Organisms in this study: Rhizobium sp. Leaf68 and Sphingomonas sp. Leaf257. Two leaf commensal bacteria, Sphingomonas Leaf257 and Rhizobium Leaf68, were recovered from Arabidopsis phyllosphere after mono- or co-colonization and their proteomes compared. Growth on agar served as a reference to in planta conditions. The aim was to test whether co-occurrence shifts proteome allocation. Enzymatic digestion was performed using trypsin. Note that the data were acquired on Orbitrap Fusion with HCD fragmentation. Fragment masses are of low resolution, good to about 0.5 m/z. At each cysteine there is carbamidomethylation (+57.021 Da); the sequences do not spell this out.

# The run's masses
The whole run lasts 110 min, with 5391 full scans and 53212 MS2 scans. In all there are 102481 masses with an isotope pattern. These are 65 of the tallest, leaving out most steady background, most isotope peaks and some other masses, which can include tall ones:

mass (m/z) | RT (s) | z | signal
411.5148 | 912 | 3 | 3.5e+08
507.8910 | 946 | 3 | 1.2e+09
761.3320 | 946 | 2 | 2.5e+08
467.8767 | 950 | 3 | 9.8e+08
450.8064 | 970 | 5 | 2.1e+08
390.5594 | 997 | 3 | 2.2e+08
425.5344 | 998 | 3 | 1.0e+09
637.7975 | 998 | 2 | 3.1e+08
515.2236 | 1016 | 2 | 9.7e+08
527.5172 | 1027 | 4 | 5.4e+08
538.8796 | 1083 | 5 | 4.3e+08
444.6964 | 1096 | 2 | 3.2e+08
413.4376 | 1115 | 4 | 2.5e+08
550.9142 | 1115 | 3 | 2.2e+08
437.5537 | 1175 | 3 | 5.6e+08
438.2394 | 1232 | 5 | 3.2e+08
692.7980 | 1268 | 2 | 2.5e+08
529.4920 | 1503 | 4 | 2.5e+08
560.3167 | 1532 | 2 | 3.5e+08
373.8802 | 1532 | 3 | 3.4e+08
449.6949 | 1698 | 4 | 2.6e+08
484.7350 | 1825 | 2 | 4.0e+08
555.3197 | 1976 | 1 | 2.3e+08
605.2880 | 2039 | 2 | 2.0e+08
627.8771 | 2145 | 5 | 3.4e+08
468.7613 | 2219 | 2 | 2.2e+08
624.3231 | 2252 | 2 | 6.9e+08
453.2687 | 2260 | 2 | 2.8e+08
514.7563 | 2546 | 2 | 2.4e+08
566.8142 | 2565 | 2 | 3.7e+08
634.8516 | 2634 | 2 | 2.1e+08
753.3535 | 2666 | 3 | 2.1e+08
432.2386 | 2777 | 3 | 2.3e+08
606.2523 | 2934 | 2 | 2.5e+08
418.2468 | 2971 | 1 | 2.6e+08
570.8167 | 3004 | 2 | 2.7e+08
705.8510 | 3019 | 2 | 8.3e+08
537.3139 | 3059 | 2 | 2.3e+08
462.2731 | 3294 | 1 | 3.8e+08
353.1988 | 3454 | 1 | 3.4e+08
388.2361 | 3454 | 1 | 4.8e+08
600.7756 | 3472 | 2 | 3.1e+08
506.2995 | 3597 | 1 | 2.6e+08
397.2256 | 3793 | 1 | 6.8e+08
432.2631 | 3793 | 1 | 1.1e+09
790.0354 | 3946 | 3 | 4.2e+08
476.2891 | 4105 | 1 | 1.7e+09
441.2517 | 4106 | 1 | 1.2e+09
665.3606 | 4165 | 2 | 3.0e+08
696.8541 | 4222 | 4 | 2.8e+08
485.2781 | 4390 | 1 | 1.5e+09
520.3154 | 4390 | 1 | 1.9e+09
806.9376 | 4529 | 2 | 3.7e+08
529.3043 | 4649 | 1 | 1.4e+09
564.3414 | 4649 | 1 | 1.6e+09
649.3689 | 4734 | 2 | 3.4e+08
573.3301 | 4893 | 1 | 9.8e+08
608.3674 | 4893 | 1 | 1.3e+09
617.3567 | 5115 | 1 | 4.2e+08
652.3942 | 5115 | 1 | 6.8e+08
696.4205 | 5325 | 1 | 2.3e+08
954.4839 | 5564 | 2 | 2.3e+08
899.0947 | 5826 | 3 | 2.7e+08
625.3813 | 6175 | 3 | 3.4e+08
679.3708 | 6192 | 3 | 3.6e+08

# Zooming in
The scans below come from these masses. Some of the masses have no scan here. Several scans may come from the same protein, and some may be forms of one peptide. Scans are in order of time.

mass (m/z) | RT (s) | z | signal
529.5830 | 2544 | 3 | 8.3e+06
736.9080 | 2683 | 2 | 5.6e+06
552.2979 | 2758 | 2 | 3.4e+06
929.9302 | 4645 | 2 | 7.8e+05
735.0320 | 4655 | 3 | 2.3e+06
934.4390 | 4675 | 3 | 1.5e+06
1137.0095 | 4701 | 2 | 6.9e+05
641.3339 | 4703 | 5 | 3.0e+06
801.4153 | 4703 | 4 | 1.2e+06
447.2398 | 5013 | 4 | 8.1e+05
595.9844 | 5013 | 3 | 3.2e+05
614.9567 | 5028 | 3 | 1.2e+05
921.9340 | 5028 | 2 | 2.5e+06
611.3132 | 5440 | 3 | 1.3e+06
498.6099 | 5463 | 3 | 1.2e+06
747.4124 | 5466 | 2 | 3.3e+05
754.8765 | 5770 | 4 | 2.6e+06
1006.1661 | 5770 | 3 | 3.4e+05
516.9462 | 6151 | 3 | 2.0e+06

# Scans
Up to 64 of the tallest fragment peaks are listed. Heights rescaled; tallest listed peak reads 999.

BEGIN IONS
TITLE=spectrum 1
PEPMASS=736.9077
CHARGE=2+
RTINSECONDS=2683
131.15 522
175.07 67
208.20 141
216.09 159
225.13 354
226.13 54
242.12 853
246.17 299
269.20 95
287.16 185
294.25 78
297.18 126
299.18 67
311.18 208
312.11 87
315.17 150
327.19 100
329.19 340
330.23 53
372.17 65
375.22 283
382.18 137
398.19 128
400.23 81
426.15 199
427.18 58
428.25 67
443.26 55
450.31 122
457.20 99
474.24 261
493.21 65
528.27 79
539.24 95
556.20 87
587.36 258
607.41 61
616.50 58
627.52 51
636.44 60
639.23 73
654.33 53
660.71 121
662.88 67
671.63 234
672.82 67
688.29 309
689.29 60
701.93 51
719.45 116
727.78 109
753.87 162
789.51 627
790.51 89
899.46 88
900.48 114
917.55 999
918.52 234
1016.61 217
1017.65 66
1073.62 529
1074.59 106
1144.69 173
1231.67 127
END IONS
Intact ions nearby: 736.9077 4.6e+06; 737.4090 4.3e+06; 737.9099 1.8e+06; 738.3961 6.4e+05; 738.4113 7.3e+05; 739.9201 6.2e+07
Suggested sequence: LQSAGVQTTIVEAR
Conf.: 99%
Protein: Phytoene dehydrogenase (HKX05_00510, A0A7Y7QWS8, Sphingomonas sanguinis)
Labelled peaks: y1 = 175.07, y2 = 246.17, y3 = 375.22, y4 = 474.24, y5 = 587.36, y6 = 688.29, y7 = 789.51, y8 = 917.55, y9 = 1016.61, y10 = 1073.62, y11 = 1144.69, y12 = 1231.67, y12 2+ = 616.50, b2 = 242.12, b3 = 329.19, b4 = 400.23, b5 = 457.20, b6 = 556.20, y8-H2O = 899.46, y8-NH3 = 900.48, y8-H2O 2+ = 450.31, y12-H2O 2+ = 607.41, b2-NH3 = 225.13, b3-H2O = 311.18, b4-H2O = 382.18, b6-NH3 = 539.24, a4 = 372.17, precursor-H2O 2+ = 727.78, y6 13C = 689.29, y7 13C = 790.51, y8 13C = 918.52, y9 13C = 1017.65, y10 13C = 1074.59

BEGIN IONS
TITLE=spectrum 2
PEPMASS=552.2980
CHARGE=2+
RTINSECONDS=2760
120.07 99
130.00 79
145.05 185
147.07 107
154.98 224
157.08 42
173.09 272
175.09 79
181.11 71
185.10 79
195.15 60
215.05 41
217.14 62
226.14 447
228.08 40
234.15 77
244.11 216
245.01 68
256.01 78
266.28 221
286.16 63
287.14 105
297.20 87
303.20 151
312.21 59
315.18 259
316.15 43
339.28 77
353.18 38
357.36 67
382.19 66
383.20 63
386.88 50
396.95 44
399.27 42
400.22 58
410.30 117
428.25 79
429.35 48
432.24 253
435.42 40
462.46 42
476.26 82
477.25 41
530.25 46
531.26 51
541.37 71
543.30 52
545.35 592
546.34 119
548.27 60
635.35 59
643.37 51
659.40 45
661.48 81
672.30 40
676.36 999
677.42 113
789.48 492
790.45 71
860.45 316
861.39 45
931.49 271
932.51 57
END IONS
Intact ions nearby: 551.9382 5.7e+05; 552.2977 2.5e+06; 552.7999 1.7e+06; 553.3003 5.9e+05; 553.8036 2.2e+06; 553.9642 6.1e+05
Suggested sequence: ATAALMLERQ
Conf.: 99%
Protein: Phytoene dehydrogenase (HKX05_00510, A0A7Y7QWS8, Sphingomonas sanguinis)
Labelled peaks: y1 = 147.07, y2 = 303.20, y3 = 432.24, y4 = 545.35, y5 = 676.36, y6 = 789.48, y7 = 860.45, y8 = 931.49, b2 = 173.09, b3 = 244.11, b4 = 315.18, b5 = 428.25, b7 = 672.30, y1-NH3 = 130.00, y2-NH3 = 286.16, y5-NH3 = 659.40, b2-H2O = 154.98, b3-H2O = 226.14, b4-H2O = 297.20, b5-H2O = 410.30, b6-H2O = 541.37, a2 = 145.05, a4 = 287.14, a5 = 400.22, a6 = 531.26, precursor-H2O 2+ = 543.30, y4 13C = 546.34, y5 13C = 677.42, y6 13C = 790.45, y7 13C = 861.39, y8 13C = 932.51

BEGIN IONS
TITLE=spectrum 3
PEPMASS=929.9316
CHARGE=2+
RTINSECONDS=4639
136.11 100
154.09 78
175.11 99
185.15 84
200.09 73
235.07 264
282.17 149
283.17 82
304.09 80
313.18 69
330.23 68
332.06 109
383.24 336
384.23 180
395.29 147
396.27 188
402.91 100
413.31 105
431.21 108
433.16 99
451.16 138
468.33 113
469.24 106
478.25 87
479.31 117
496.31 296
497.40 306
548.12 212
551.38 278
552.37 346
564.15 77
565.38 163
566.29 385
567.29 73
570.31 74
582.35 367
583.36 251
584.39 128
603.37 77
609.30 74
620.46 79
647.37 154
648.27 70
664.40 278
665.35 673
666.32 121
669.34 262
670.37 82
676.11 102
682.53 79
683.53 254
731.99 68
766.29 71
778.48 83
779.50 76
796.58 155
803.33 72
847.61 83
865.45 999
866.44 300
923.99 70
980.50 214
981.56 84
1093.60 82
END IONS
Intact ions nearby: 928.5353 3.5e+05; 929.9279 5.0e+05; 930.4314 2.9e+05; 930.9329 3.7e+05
Suggested sequence: SM[+15.9949]SEDVTLDPVSPFYR
Conf.: 99%
Protein: Phytoene dehydrogenase (HKX05_00510, A0A7Y7QWS8, Sphingomonas sanguinis)
Labelled peaks: y1 = 175.11, y4 = 582.35, y5 = 669.34, y7 = 865.45, y8 = 980.50, y9 = 1093.60, b2 = 235.07, b4 = 451.16, b5 = 566.29, b6 = 665.35, b7 = 766.29, y3-NH3 = 468.33, y4-NH3 = 565.38, b3-H2O = 304.09, b4-H2O = 433.16, b5-H2O = 548.12, y11 2+ or b6-H2O = 647.37, immonium Y = 136.11, b5 13C = 567.29, b6 13C = 666.32, y5 13C = 670.37, y7 13C = 866.44, y8 13C = 981.56

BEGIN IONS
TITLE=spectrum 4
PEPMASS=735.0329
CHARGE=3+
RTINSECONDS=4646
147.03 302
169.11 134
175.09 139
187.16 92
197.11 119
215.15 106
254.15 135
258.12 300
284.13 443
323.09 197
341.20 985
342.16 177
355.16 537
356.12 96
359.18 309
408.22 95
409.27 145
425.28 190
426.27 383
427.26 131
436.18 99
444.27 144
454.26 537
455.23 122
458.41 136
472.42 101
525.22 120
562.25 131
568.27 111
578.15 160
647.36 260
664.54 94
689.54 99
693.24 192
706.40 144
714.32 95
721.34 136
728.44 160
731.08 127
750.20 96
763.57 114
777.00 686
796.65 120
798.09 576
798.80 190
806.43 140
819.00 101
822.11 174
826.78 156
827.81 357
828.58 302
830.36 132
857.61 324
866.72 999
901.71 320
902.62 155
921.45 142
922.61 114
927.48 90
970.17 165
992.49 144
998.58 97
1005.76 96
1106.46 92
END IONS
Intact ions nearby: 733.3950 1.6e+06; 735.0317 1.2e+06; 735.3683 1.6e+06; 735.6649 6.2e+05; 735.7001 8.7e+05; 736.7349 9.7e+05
Suggested sequence: SGLTIPADAVATNADIMHSYR
Conf.: 99%
Protein: Phytoene dehydrogenase (HKX05_00510, A0A7Y7QWS8, Sphingomonas sanguinis)
Labelled peaks: y1 = 175.09, y3 = 425.28, y4 = 562.25, y5 = 693.24, y6 = 806.43, y7 = 921.45, y8 = 992.49, y9 = 1106.46, y12 2+ = 689.54, y16 2+ = 866.72, y16 3+ = 578.15, b3 = 258.12, b4 = 359.18, b5 = 472.42, y3-NH3 = 408.22, b4-H2O = 341.20, a5 = 444.27, b10-H2O 2+ or b5-H2O = 454.26

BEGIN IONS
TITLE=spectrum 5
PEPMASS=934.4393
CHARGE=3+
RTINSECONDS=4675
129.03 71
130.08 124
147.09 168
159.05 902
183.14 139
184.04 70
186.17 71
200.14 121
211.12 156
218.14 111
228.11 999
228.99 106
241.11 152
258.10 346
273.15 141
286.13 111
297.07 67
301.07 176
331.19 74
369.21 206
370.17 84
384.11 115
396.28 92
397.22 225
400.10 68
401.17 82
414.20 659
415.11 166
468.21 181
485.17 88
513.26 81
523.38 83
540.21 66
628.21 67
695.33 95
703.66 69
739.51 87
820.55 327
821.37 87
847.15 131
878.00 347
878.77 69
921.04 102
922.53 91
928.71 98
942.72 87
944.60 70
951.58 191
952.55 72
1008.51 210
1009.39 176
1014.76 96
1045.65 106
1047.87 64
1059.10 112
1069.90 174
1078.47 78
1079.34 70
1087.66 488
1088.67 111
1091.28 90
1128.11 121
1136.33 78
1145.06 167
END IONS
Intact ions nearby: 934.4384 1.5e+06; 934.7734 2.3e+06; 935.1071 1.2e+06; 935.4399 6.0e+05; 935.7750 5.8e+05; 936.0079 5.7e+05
Suggested sequence: LNWVDGTNFDYSNDDTQLRSEIAK
Conf.: 99%
Protein: Phytoene dehydrogenase (HKX05_00510, A0A7Y7QWS8, Sphingomonas sanguinis)
Labelled peaks: y1 = 147.09, y2 = 218.14, y3 = 331.19, y8 = 944.60, y9 = 1045.65, y9 2+ = 523.38, y12 2+ = 695.33, y14 2+ = 820.55, y15 2+ = 878.00, y16 2+ = 951.58, y17 2+ = 1008.51, y18 2+ = 1059.10, y19 2+ = 1087.66, y20 2+ = 1145.06, b2 = 228.11, b3 = 414.20, b4 = 513.26, b5 = 628.21, b19 2+ = 1128.11, y1-H2O = 129.03, y1-NH3 = 130.08, y19-H2O 2+ = 1078.47, b2-NH3 = 211.12, b3-H2O = 396.28, b3-NH3 = 397.22, a2 or y2-H2O = 200.14, precursor-H2O 3+ = 928.71, immonium W = 159.05, b3 13C = 415.11

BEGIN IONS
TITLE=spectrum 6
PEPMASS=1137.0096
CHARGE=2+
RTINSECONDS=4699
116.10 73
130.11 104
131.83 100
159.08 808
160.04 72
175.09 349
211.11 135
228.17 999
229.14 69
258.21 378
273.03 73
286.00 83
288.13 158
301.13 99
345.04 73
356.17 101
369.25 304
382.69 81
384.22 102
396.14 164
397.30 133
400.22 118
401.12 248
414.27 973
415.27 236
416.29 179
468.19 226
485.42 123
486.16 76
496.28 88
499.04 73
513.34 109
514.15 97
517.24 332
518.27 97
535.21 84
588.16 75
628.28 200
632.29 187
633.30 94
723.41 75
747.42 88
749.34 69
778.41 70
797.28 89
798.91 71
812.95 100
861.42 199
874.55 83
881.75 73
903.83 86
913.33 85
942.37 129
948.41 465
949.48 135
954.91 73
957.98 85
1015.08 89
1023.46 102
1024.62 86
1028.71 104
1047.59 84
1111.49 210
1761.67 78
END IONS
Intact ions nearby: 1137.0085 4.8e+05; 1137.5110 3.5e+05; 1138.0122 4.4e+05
Compared with scan 5, this peptide measures about 528.29 Da lighter. Shared peaks include that scan's b2, b3, b4 and b5. Shifted by that mass: scan 5's y8 to 416.29 (y3 here), y9 to 517.24 (y4 here).
Suggested sequence: LNWVDGTNFDYSNDDTQLR
Conf.: 99%
Protein: Phytoene dehydrogenase (HKX05_00510, A0A7Y7QWS8, Sphingomonas sanguinis)
Labelled peaks: y1 = 175.09, y2 = 288.13, y3 = 416.29, y4 = 517.24, y5 = 632.29, y6 = 747.42, y7 = 861.42, y8 = 948.41, y9 = 1111.49, y17 2+ = 1023.46, b2 = 228.17, b3 = 414.27, b4 = 513.34, b5 = 628.28, b9 = 1047.59, b2-NH3 = 211.11, b3-H2O = 396.14, b4-NH3 = 496.28, immonium W = 159.08, b3 13C = 415.27, y4 13C = 518.27, y5 13C = 633.30, y8 13C = 949.48

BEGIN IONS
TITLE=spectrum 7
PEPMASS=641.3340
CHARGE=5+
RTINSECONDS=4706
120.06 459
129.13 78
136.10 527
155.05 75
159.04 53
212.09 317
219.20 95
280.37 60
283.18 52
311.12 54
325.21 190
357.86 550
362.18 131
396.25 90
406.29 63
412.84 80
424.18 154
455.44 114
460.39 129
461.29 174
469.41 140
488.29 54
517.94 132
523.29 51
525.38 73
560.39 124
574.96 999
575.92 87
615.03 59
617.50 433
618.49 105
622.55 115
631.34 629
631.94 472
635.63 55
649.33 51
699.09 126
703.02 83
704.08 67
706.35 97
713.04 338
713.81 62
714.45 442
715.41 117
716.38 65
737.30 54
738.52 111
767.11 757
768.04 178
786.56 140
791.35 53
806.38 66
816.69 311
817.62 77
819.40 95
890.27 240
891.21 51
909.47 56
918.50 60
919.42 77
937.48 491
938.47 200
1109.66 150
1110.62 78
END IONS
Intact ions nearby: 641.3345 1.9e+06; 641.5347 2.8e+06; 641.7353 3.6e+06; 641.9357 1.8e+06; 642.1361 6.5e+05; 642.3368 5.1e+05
Suggested sequence: VHNRDDSIPNLYFVGAGTHPGAGIPGVVGSAK
Conf.: 99%
Protein: Phytoene dehydrogenase (HKX05_00510, A0A7Y7QWS8, Sphingomonas sanguinis)
Labelled peaks: y4 = 362.18, y5 = 461.29, y6 = 560.39, y7 = 617.50, y8 = 714.45, y8 2+ = 357.86, y13 = 1109.66, y16 2+ = 703.02, y17 2+ = 738.52, y18 2+ = 767.11, y19 2+ = 816.69, y20 2+ = 890.27, b6 = 737.30, b7 2+ = 412.84, b8 = 937.48, b8 2+ = 469.41, b9 2+ = 517.94, b10 2+ = 574.96, b11 2+ = 631.34, b12 2+ = 713.04, b13 2+ = 786.56, b19 3+ = 699.09, y1-H2O = 129.13, b2-H2O = 219.20, b7-H2O = 806.38, immonium F = 120.06, immonium Y = 136.10, y7 13C = 618.49, y8 13C = 715.41, b8 13C = 938.47, y13 13C = 1110.62

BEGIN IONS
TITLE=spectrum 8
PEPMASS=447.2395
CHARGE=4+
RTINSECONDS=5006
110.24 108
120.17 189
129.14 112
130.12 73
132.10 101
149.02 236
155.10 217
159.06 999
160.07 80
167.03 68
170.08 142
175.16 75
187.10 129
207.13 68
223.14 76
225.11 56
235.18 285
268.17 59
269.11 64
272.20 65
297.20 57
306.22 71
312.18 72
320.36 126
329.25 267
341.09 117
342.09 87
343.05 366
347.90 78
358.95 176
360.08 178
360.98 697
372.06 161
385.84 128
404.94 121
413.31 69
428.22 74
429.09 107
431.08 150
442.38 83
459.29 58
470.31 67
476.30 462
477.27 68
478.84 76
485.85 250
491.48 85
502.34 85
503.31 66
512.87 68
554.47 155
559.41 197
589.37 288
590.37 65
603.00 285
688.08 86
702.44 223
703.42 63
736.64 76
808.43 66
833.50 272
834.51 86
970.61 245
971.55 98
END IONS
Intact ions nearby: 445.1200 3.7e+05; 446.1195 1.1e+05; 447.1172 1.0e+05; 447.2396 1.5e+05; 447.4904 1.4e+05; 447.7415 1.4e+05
Suggested sequence: GAWPGIPHHMILFGPR
Conf.: 99%
Protein: Phytoene dehydrogenase (HKX05_00510, A0A7Y7QWS8, Sphingomonas sanguinis)
Labelled peaks: y1 = 175.16, y2 = 272.20, y3 = 329.25, y4 = 476.30, y5 = 589.37, y6 = 702.44, y7 = 833.50, y8 = 970.61, y8 2+ = 485.85, y9 2+ = 554.47, y10 2+ = 603.00, y12 2+ = 688.08, y13 2+ = 736.64, y13 3+ = 491.48, b2 = 129.14, y3-NH3 = 312.18, b3-H2O = 297.20, immonium H = 110.24, immonium F = 120.17, immonium W = 159.06, y6 13C = 703.42, y7 13C = 834.51, y8 13C = 971.55

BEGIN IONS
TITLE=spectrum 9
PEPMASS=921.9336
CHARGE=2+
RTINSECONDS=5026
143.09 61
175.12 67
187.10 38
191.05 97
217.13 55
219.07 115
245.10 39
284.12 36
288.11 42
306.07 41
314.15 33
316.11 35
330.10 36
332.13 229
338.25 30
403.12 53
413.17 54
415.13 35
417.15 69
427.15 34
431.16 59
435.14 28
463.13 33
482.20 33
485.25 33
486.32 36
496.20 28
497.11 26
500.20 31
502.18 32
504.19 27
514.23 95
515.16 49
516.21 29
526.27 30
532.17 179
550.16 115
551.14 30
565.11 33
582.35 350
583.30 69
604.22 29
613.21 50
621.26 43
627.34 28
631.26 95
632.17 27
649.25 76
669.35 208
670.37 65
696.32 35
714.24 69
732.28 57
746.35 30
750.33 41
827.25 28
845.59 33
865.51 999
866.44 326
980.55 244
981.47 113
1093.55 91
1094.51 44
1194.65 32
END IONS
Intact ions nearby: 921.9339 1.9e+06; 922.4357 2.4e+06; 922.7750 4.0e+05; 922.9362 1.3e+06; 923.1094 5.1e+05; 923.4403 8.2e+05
Compared with scan 3, this peptide measures about 16.00 Da lighter. The peaks in common include scan 3's y1, y4, y5, y7, y8 and y9. Moved by the same mass: scan 3's b2 to 219.07, b4 to 435.14, b5 to 550.16, b6 to 649.25, b7 to 750.33.
Suggested sequence: SMSEDVTLDPVSPFYR
Conf.: 99%
Protein: Phytoene dehydrogenase (HKX05_00510, A0A7Y7QWS8, Sphingomonas sanguinis)
Labelled peaks: y1 = 175.12, y2 = 338.25, y3 = 485.25, y4 = 582.35, y5 = 669.35, y7 = 865.51, y8 = 980.55, y9 = 1093.55, y10 = 1194.65, b2 = 219.07, b3 = 306.07, b4 = 435.14, b5 = 550.16, b6 = 649.25, b7 = 750.33, b3-H2O = 288.11, b4-H2O = 417.15, b5-H2O = 532.17, b6-H2O = 631.26, b7-H2O = 732.28, a2 = 191.05, a6 = 621.26, b5 13C = 551.14, y4 13C = 583.30, b6-H2O 13C = 632.17, y5 13C = 670.37, y7 13C = 866.44, y8 13C = 981.47, y9 13C = 1094.51

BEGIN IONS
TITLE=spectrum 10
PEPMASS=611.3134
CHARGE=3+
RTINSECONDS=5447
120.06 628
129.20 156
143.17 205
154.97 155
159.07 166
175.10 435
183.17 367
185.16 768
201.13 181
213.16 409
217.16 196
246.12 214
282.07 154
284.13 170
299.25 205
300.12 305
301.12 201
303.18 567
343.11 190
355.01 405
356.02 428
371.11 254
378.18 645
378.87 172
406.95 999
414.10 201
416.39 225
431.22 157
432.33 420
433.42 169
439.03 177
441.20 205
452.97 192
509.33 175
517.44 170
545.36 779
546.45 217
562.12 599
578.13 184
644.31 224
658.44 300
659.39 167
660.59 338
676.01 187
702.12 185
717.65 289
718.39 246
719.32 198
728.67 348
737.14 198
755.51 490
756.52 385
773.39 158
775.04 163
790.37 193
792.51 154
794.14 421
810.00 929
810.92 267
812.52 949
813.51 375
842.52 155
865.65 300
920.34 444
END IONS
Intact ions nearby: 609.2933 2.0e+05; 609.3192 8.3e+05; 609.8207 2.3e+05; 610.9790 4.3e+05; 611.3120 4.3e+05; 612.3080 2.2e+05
Suggested sequence: FPMNWDEVGPILEKR picked at isotope +1
Conf.: 99%
Protein: Phytoene dehydrogenase (HKX05_00510, A0A7Y7QWS8, Sphingomonas sanguinis)
Labelled peaks: y1 = 175.10, y2 = 303.18, y3 = 432.33, y4 = 545.36, y5 = 658.44, y6 = 755.51, y7 = 812.52, y7 2+ = 406.95, y12 2+ = 728.67, y13 2+ = 794.14, y14 2+ = 842.52, y14 3+ = 562.12, b7 = 920.34, b6-H2O = 773.39, a2 = 217.16, immonium F = 120.06, immonium W = 159.07, y3 13C = 433.42, y4 13C = 546.45, y5 13C = 659.39, y7 13C = 813.51

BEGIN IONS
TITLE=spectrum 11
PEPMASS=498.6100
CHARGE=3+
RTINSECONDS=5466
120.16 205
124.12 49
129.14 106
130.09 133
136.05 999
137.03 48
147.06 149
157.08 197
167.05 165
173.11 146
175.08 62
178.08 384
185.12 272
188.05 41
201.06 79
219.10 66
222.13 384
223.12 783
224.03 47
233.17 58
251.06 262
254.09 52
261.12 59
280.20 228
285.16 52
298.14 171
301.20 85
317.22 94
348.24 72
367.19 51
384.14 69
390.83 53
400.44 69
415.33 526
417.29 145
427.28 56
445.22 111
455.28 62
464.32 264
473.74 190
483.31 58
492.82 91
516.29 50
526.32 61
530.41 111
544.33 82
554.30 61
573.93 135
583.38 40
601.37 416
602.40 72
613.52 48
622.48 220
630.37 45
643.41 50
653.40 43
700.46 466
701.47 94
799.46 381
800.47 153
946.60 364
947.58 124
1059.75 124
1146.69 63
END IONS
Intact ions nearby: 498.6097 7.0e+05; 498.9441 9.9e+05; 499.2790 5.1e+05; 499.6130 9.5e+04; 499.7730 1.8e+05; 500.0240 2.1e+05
Suggested sequence: YSPSLFVVHFGIK
Conf.: 99%
Protein: Phytoene dehydrogenase (HKX05_00510, A0A7Y7QWS8, Sphingomonas sanguinis)
Labelled peaks: y1 = 147.06, y3 = 317.22, y4 = 464.32, y5 = 601.37, y5 2+ = 301.20, y6 = 700.46, y7 = 799.46, y7 2+ = 400.44, y8 = 946.60, y8 2+ = 473.74, y9 = 1059.75, y9 2+ = 530.41, y10 = 1146.69, y10 2+ = 573.93, y11 2+ = 622.48, y11 3+ = 415.33, b2 = 251.06, y1-H2O = 129.14, y1-NH3 = 130.09, y5-H2O = 583.38, y11-H2O 2+ = 613.52, b4-H2O = 417.29, a2 = 223.12, precursor-H2O 3+ = 492.82, immonium F = 120.16, immonium Y = 136.05, y5 13C = 602.40, y6 13C = 701.47, y7 13C = 800.47, y8 13C = 947.58

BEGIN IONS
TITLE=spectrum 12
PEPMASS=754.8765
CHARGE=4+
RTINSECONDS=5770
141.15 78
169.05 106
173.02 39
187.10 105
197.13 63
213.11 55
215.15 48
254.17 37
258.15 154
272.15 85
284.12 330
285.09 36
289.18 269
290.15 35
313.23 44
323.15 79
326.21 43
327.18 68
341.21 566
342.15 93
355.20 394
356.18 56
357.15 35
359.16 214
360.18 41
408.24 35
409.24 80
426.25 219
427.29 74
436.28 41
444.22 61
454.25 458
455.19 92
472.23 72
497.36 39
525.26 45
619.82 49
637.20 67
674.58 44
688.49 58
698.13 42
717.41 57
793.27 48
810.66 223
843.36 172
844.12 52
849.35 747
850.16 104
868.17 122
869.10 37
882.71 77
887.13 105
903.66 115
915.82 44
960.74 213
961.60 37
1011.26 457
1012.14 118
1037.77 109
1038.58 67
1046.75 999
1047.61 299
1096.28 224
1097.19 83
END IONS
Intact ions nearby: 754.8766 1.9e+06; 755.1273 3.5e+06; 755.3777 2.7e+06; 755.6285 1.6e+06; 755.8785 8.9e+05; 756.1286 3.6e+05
Compared with scan 4, the neutral mass is about 813.40 Da heavier. The peaks in common include scan 4's b3, b4 and b5. Shifted by that mass, divided by the ion's charge: scan 4's y12 2+ to 1096.28 (y19 2+ here), y16 3+ to 849.35 (y23 3+ here).
Suggested sequence: SGLTIPADAVATNADIMHSYRDLLSDNR
Conf.: 99%
Protein: Phytoene dehydrogenase (HKX05_00510, A0A7Y7QWS8, Sphingomonas sanguinis)
Labelled peaks: y2 = 289.18, y6 = 717.41, y10 2+ = 619.82, y11 2+ = 688.49, y13 2+ = 810.66, y14 2+ = 868.17, y15 2+ = 903.66, y16 2+ = 960.74, y17 2+ = 1011.26, y18 2+ = 1046.75, y19 2+ = 1096.28, y23 3+ = 849.35, y24 3+ = 887.13, b3 = 258.15, b4 = 359.16, b5 = 472.23, y2-NH3 = 272.15, y18-H2O 2+ = 1037.77, b4-H2O = 341.21, b5-H2O = 454.25, b4 13C = 360.18, b5-H2O 13C = 455.19

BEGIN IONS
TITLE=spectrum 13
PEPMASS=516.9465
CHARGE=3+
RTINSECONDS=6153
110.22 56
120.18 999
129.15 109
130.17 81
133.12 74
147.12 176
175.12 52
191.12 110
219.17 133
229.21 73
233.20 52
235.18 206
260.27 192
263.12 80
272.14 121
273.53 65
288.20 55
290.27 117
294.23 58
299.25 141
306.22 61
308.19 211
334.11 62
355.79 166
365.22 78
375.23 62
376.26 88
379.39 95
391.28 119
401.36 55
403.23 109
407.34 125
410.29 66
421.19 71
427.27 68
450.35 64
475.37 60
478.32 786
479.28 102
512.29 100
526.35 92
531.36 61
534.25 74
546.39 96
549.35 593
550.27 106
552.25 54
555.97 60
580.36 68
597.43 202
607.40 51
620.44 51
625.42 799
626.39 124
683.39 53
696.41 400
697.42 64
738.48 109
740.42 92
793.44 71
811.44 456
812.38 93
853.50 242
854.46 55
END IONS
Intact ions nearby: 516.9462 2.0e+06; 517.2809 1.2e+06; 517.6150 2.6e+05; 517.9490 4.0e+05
Suggested sequence: LGHVAFLDFASMIK
Conf.: 99%
Protein: Phytoene dehydrogenase (HKX05_00510, A0A7Y7QWS8, Sphingomonas sanguinis)
Labelled peaks: y1 = 147.12, y2 = 260.27, y3 = 391.28, y5 = 549.35, y6 = 696.41, y7 = 811.44, b3 = 308.19, b4 = 407.34, b6 = 625.42, b7 = 738.48, b8 = 853.50, b8 2+ = 427.27, y1-H2O = 129.15, y5-H2O = 531.36, y7-H2O = 793.44, b3-H2O = 290.27, b6-H2O = 607.40, a5 = 450.35, a6 = 597.43, y4 or b5 = 478.32, immonium H = 110.22, immonium F = 120.18, y5 13C = 550.27, b6 13C = 626.39, y6 13C = 697.42, y7 13C = 812.38, b8 13C = 854.46

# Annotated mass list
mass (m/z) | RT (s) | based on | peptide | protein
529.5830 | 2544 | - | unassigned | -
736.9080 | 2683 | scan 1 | LQSAGVQTTIVEAR | Phytoene dehydrogenase (A0A7Y7QWS8)
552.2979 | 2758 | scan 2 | ATAALMLERQ | Phytoene dehydrogenase (A0A7Y7QWS8)
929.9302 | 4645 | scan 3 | SM[+15.9949]SEDVTLDPVSPFYR | Phytoene dehydrogenase (A0A7Y7QWS8)
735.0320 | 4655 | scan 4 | SGLTIPADAVATNADIMHSYR | Phytoene dehydrogenase (A0A7Y7QWS8)
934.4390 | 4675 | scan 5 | LNWVDGTNFDYSNDDTQLRSEIAK | Phytoene dehydrogenase (A0A7Y7QWS8)
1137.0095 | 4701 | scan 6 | LNWVDGTNFDYSNDDTQLR | Phytoene dehydrogenase (A0A7Y7QWS8)
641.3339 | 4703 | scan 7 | VHNRDDSIPNLYFVGAGTHPGAGIPGVVGSAK | Phytoene dehydrogenase (A0A7Y7QWS8)
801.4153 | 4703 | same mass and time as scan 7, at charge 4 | VHNRDDSIPNLYFVGAGTHPGAGIPGVVGSAK | Phytoene dehydrogenase (A0A7Y7QWS8)
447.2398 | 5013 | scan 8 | GAWPGIPHHMILFGPR | Phytoene dehydrogenase (A0A7Y7QWS8)
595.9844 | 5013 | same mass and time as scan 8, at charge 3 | GAWPGIPHHMILFGPR | Phytoene dehydrogenase (A0A7Y7QWS8)
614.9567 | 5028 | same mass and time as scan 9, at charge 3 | SMSEDVTLDPVSPFYR | Phytoene dehydrogenase (A0A7Y7QWS8)
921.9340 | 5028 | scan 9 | SMSEDVTLDPVSPFYR | Phytoene dehydrogenase (A0A7Y7QWS8)
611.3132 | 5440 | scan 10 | FPMNWDEVGPILEKR picked at isotope +1 | Phytoene dehydrogenase (A0A7Y7QWS8)
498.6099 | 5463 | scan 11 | YSPSLFVVHFGIK | Phytoene dehydrogenase (A0A7Y7QWS8)
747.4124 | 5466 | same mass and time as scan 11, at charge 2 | YSPSLFVVHFGIK | Phytoene dehydrogenase (A0A7Y7QWS8)
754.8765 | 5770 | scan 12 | SGLTIPADAVATNADIMHSYRDLLSDNR | Phytoene dehydrogenase (A0A7Y7QWS8)
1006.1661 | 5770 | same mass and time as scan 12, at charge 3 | SGLTIPADAVATNADIMHSYRDLLSDNR | Phytoene dehydrogenase (A0A7Y7QWS8)
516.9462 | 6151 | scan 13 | LGHVAFLDFASMIK | Phytoene dehydrogenase (A0A7Y7QWS8)

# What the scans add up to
- Scans 1, 2, 3, 4, 5, 6, 7, 8, 9, 10, 11, 12 and 13: 12 peptides of Phytoene dehydrogenase (HKX05_00510, A0A7Y7QWS8, Sphingomonas sanguinis). These scans cover residues 20-33, 73-112, 139-152, 261-288, 302-330, 382-396 and 450-491 of its 491 residues.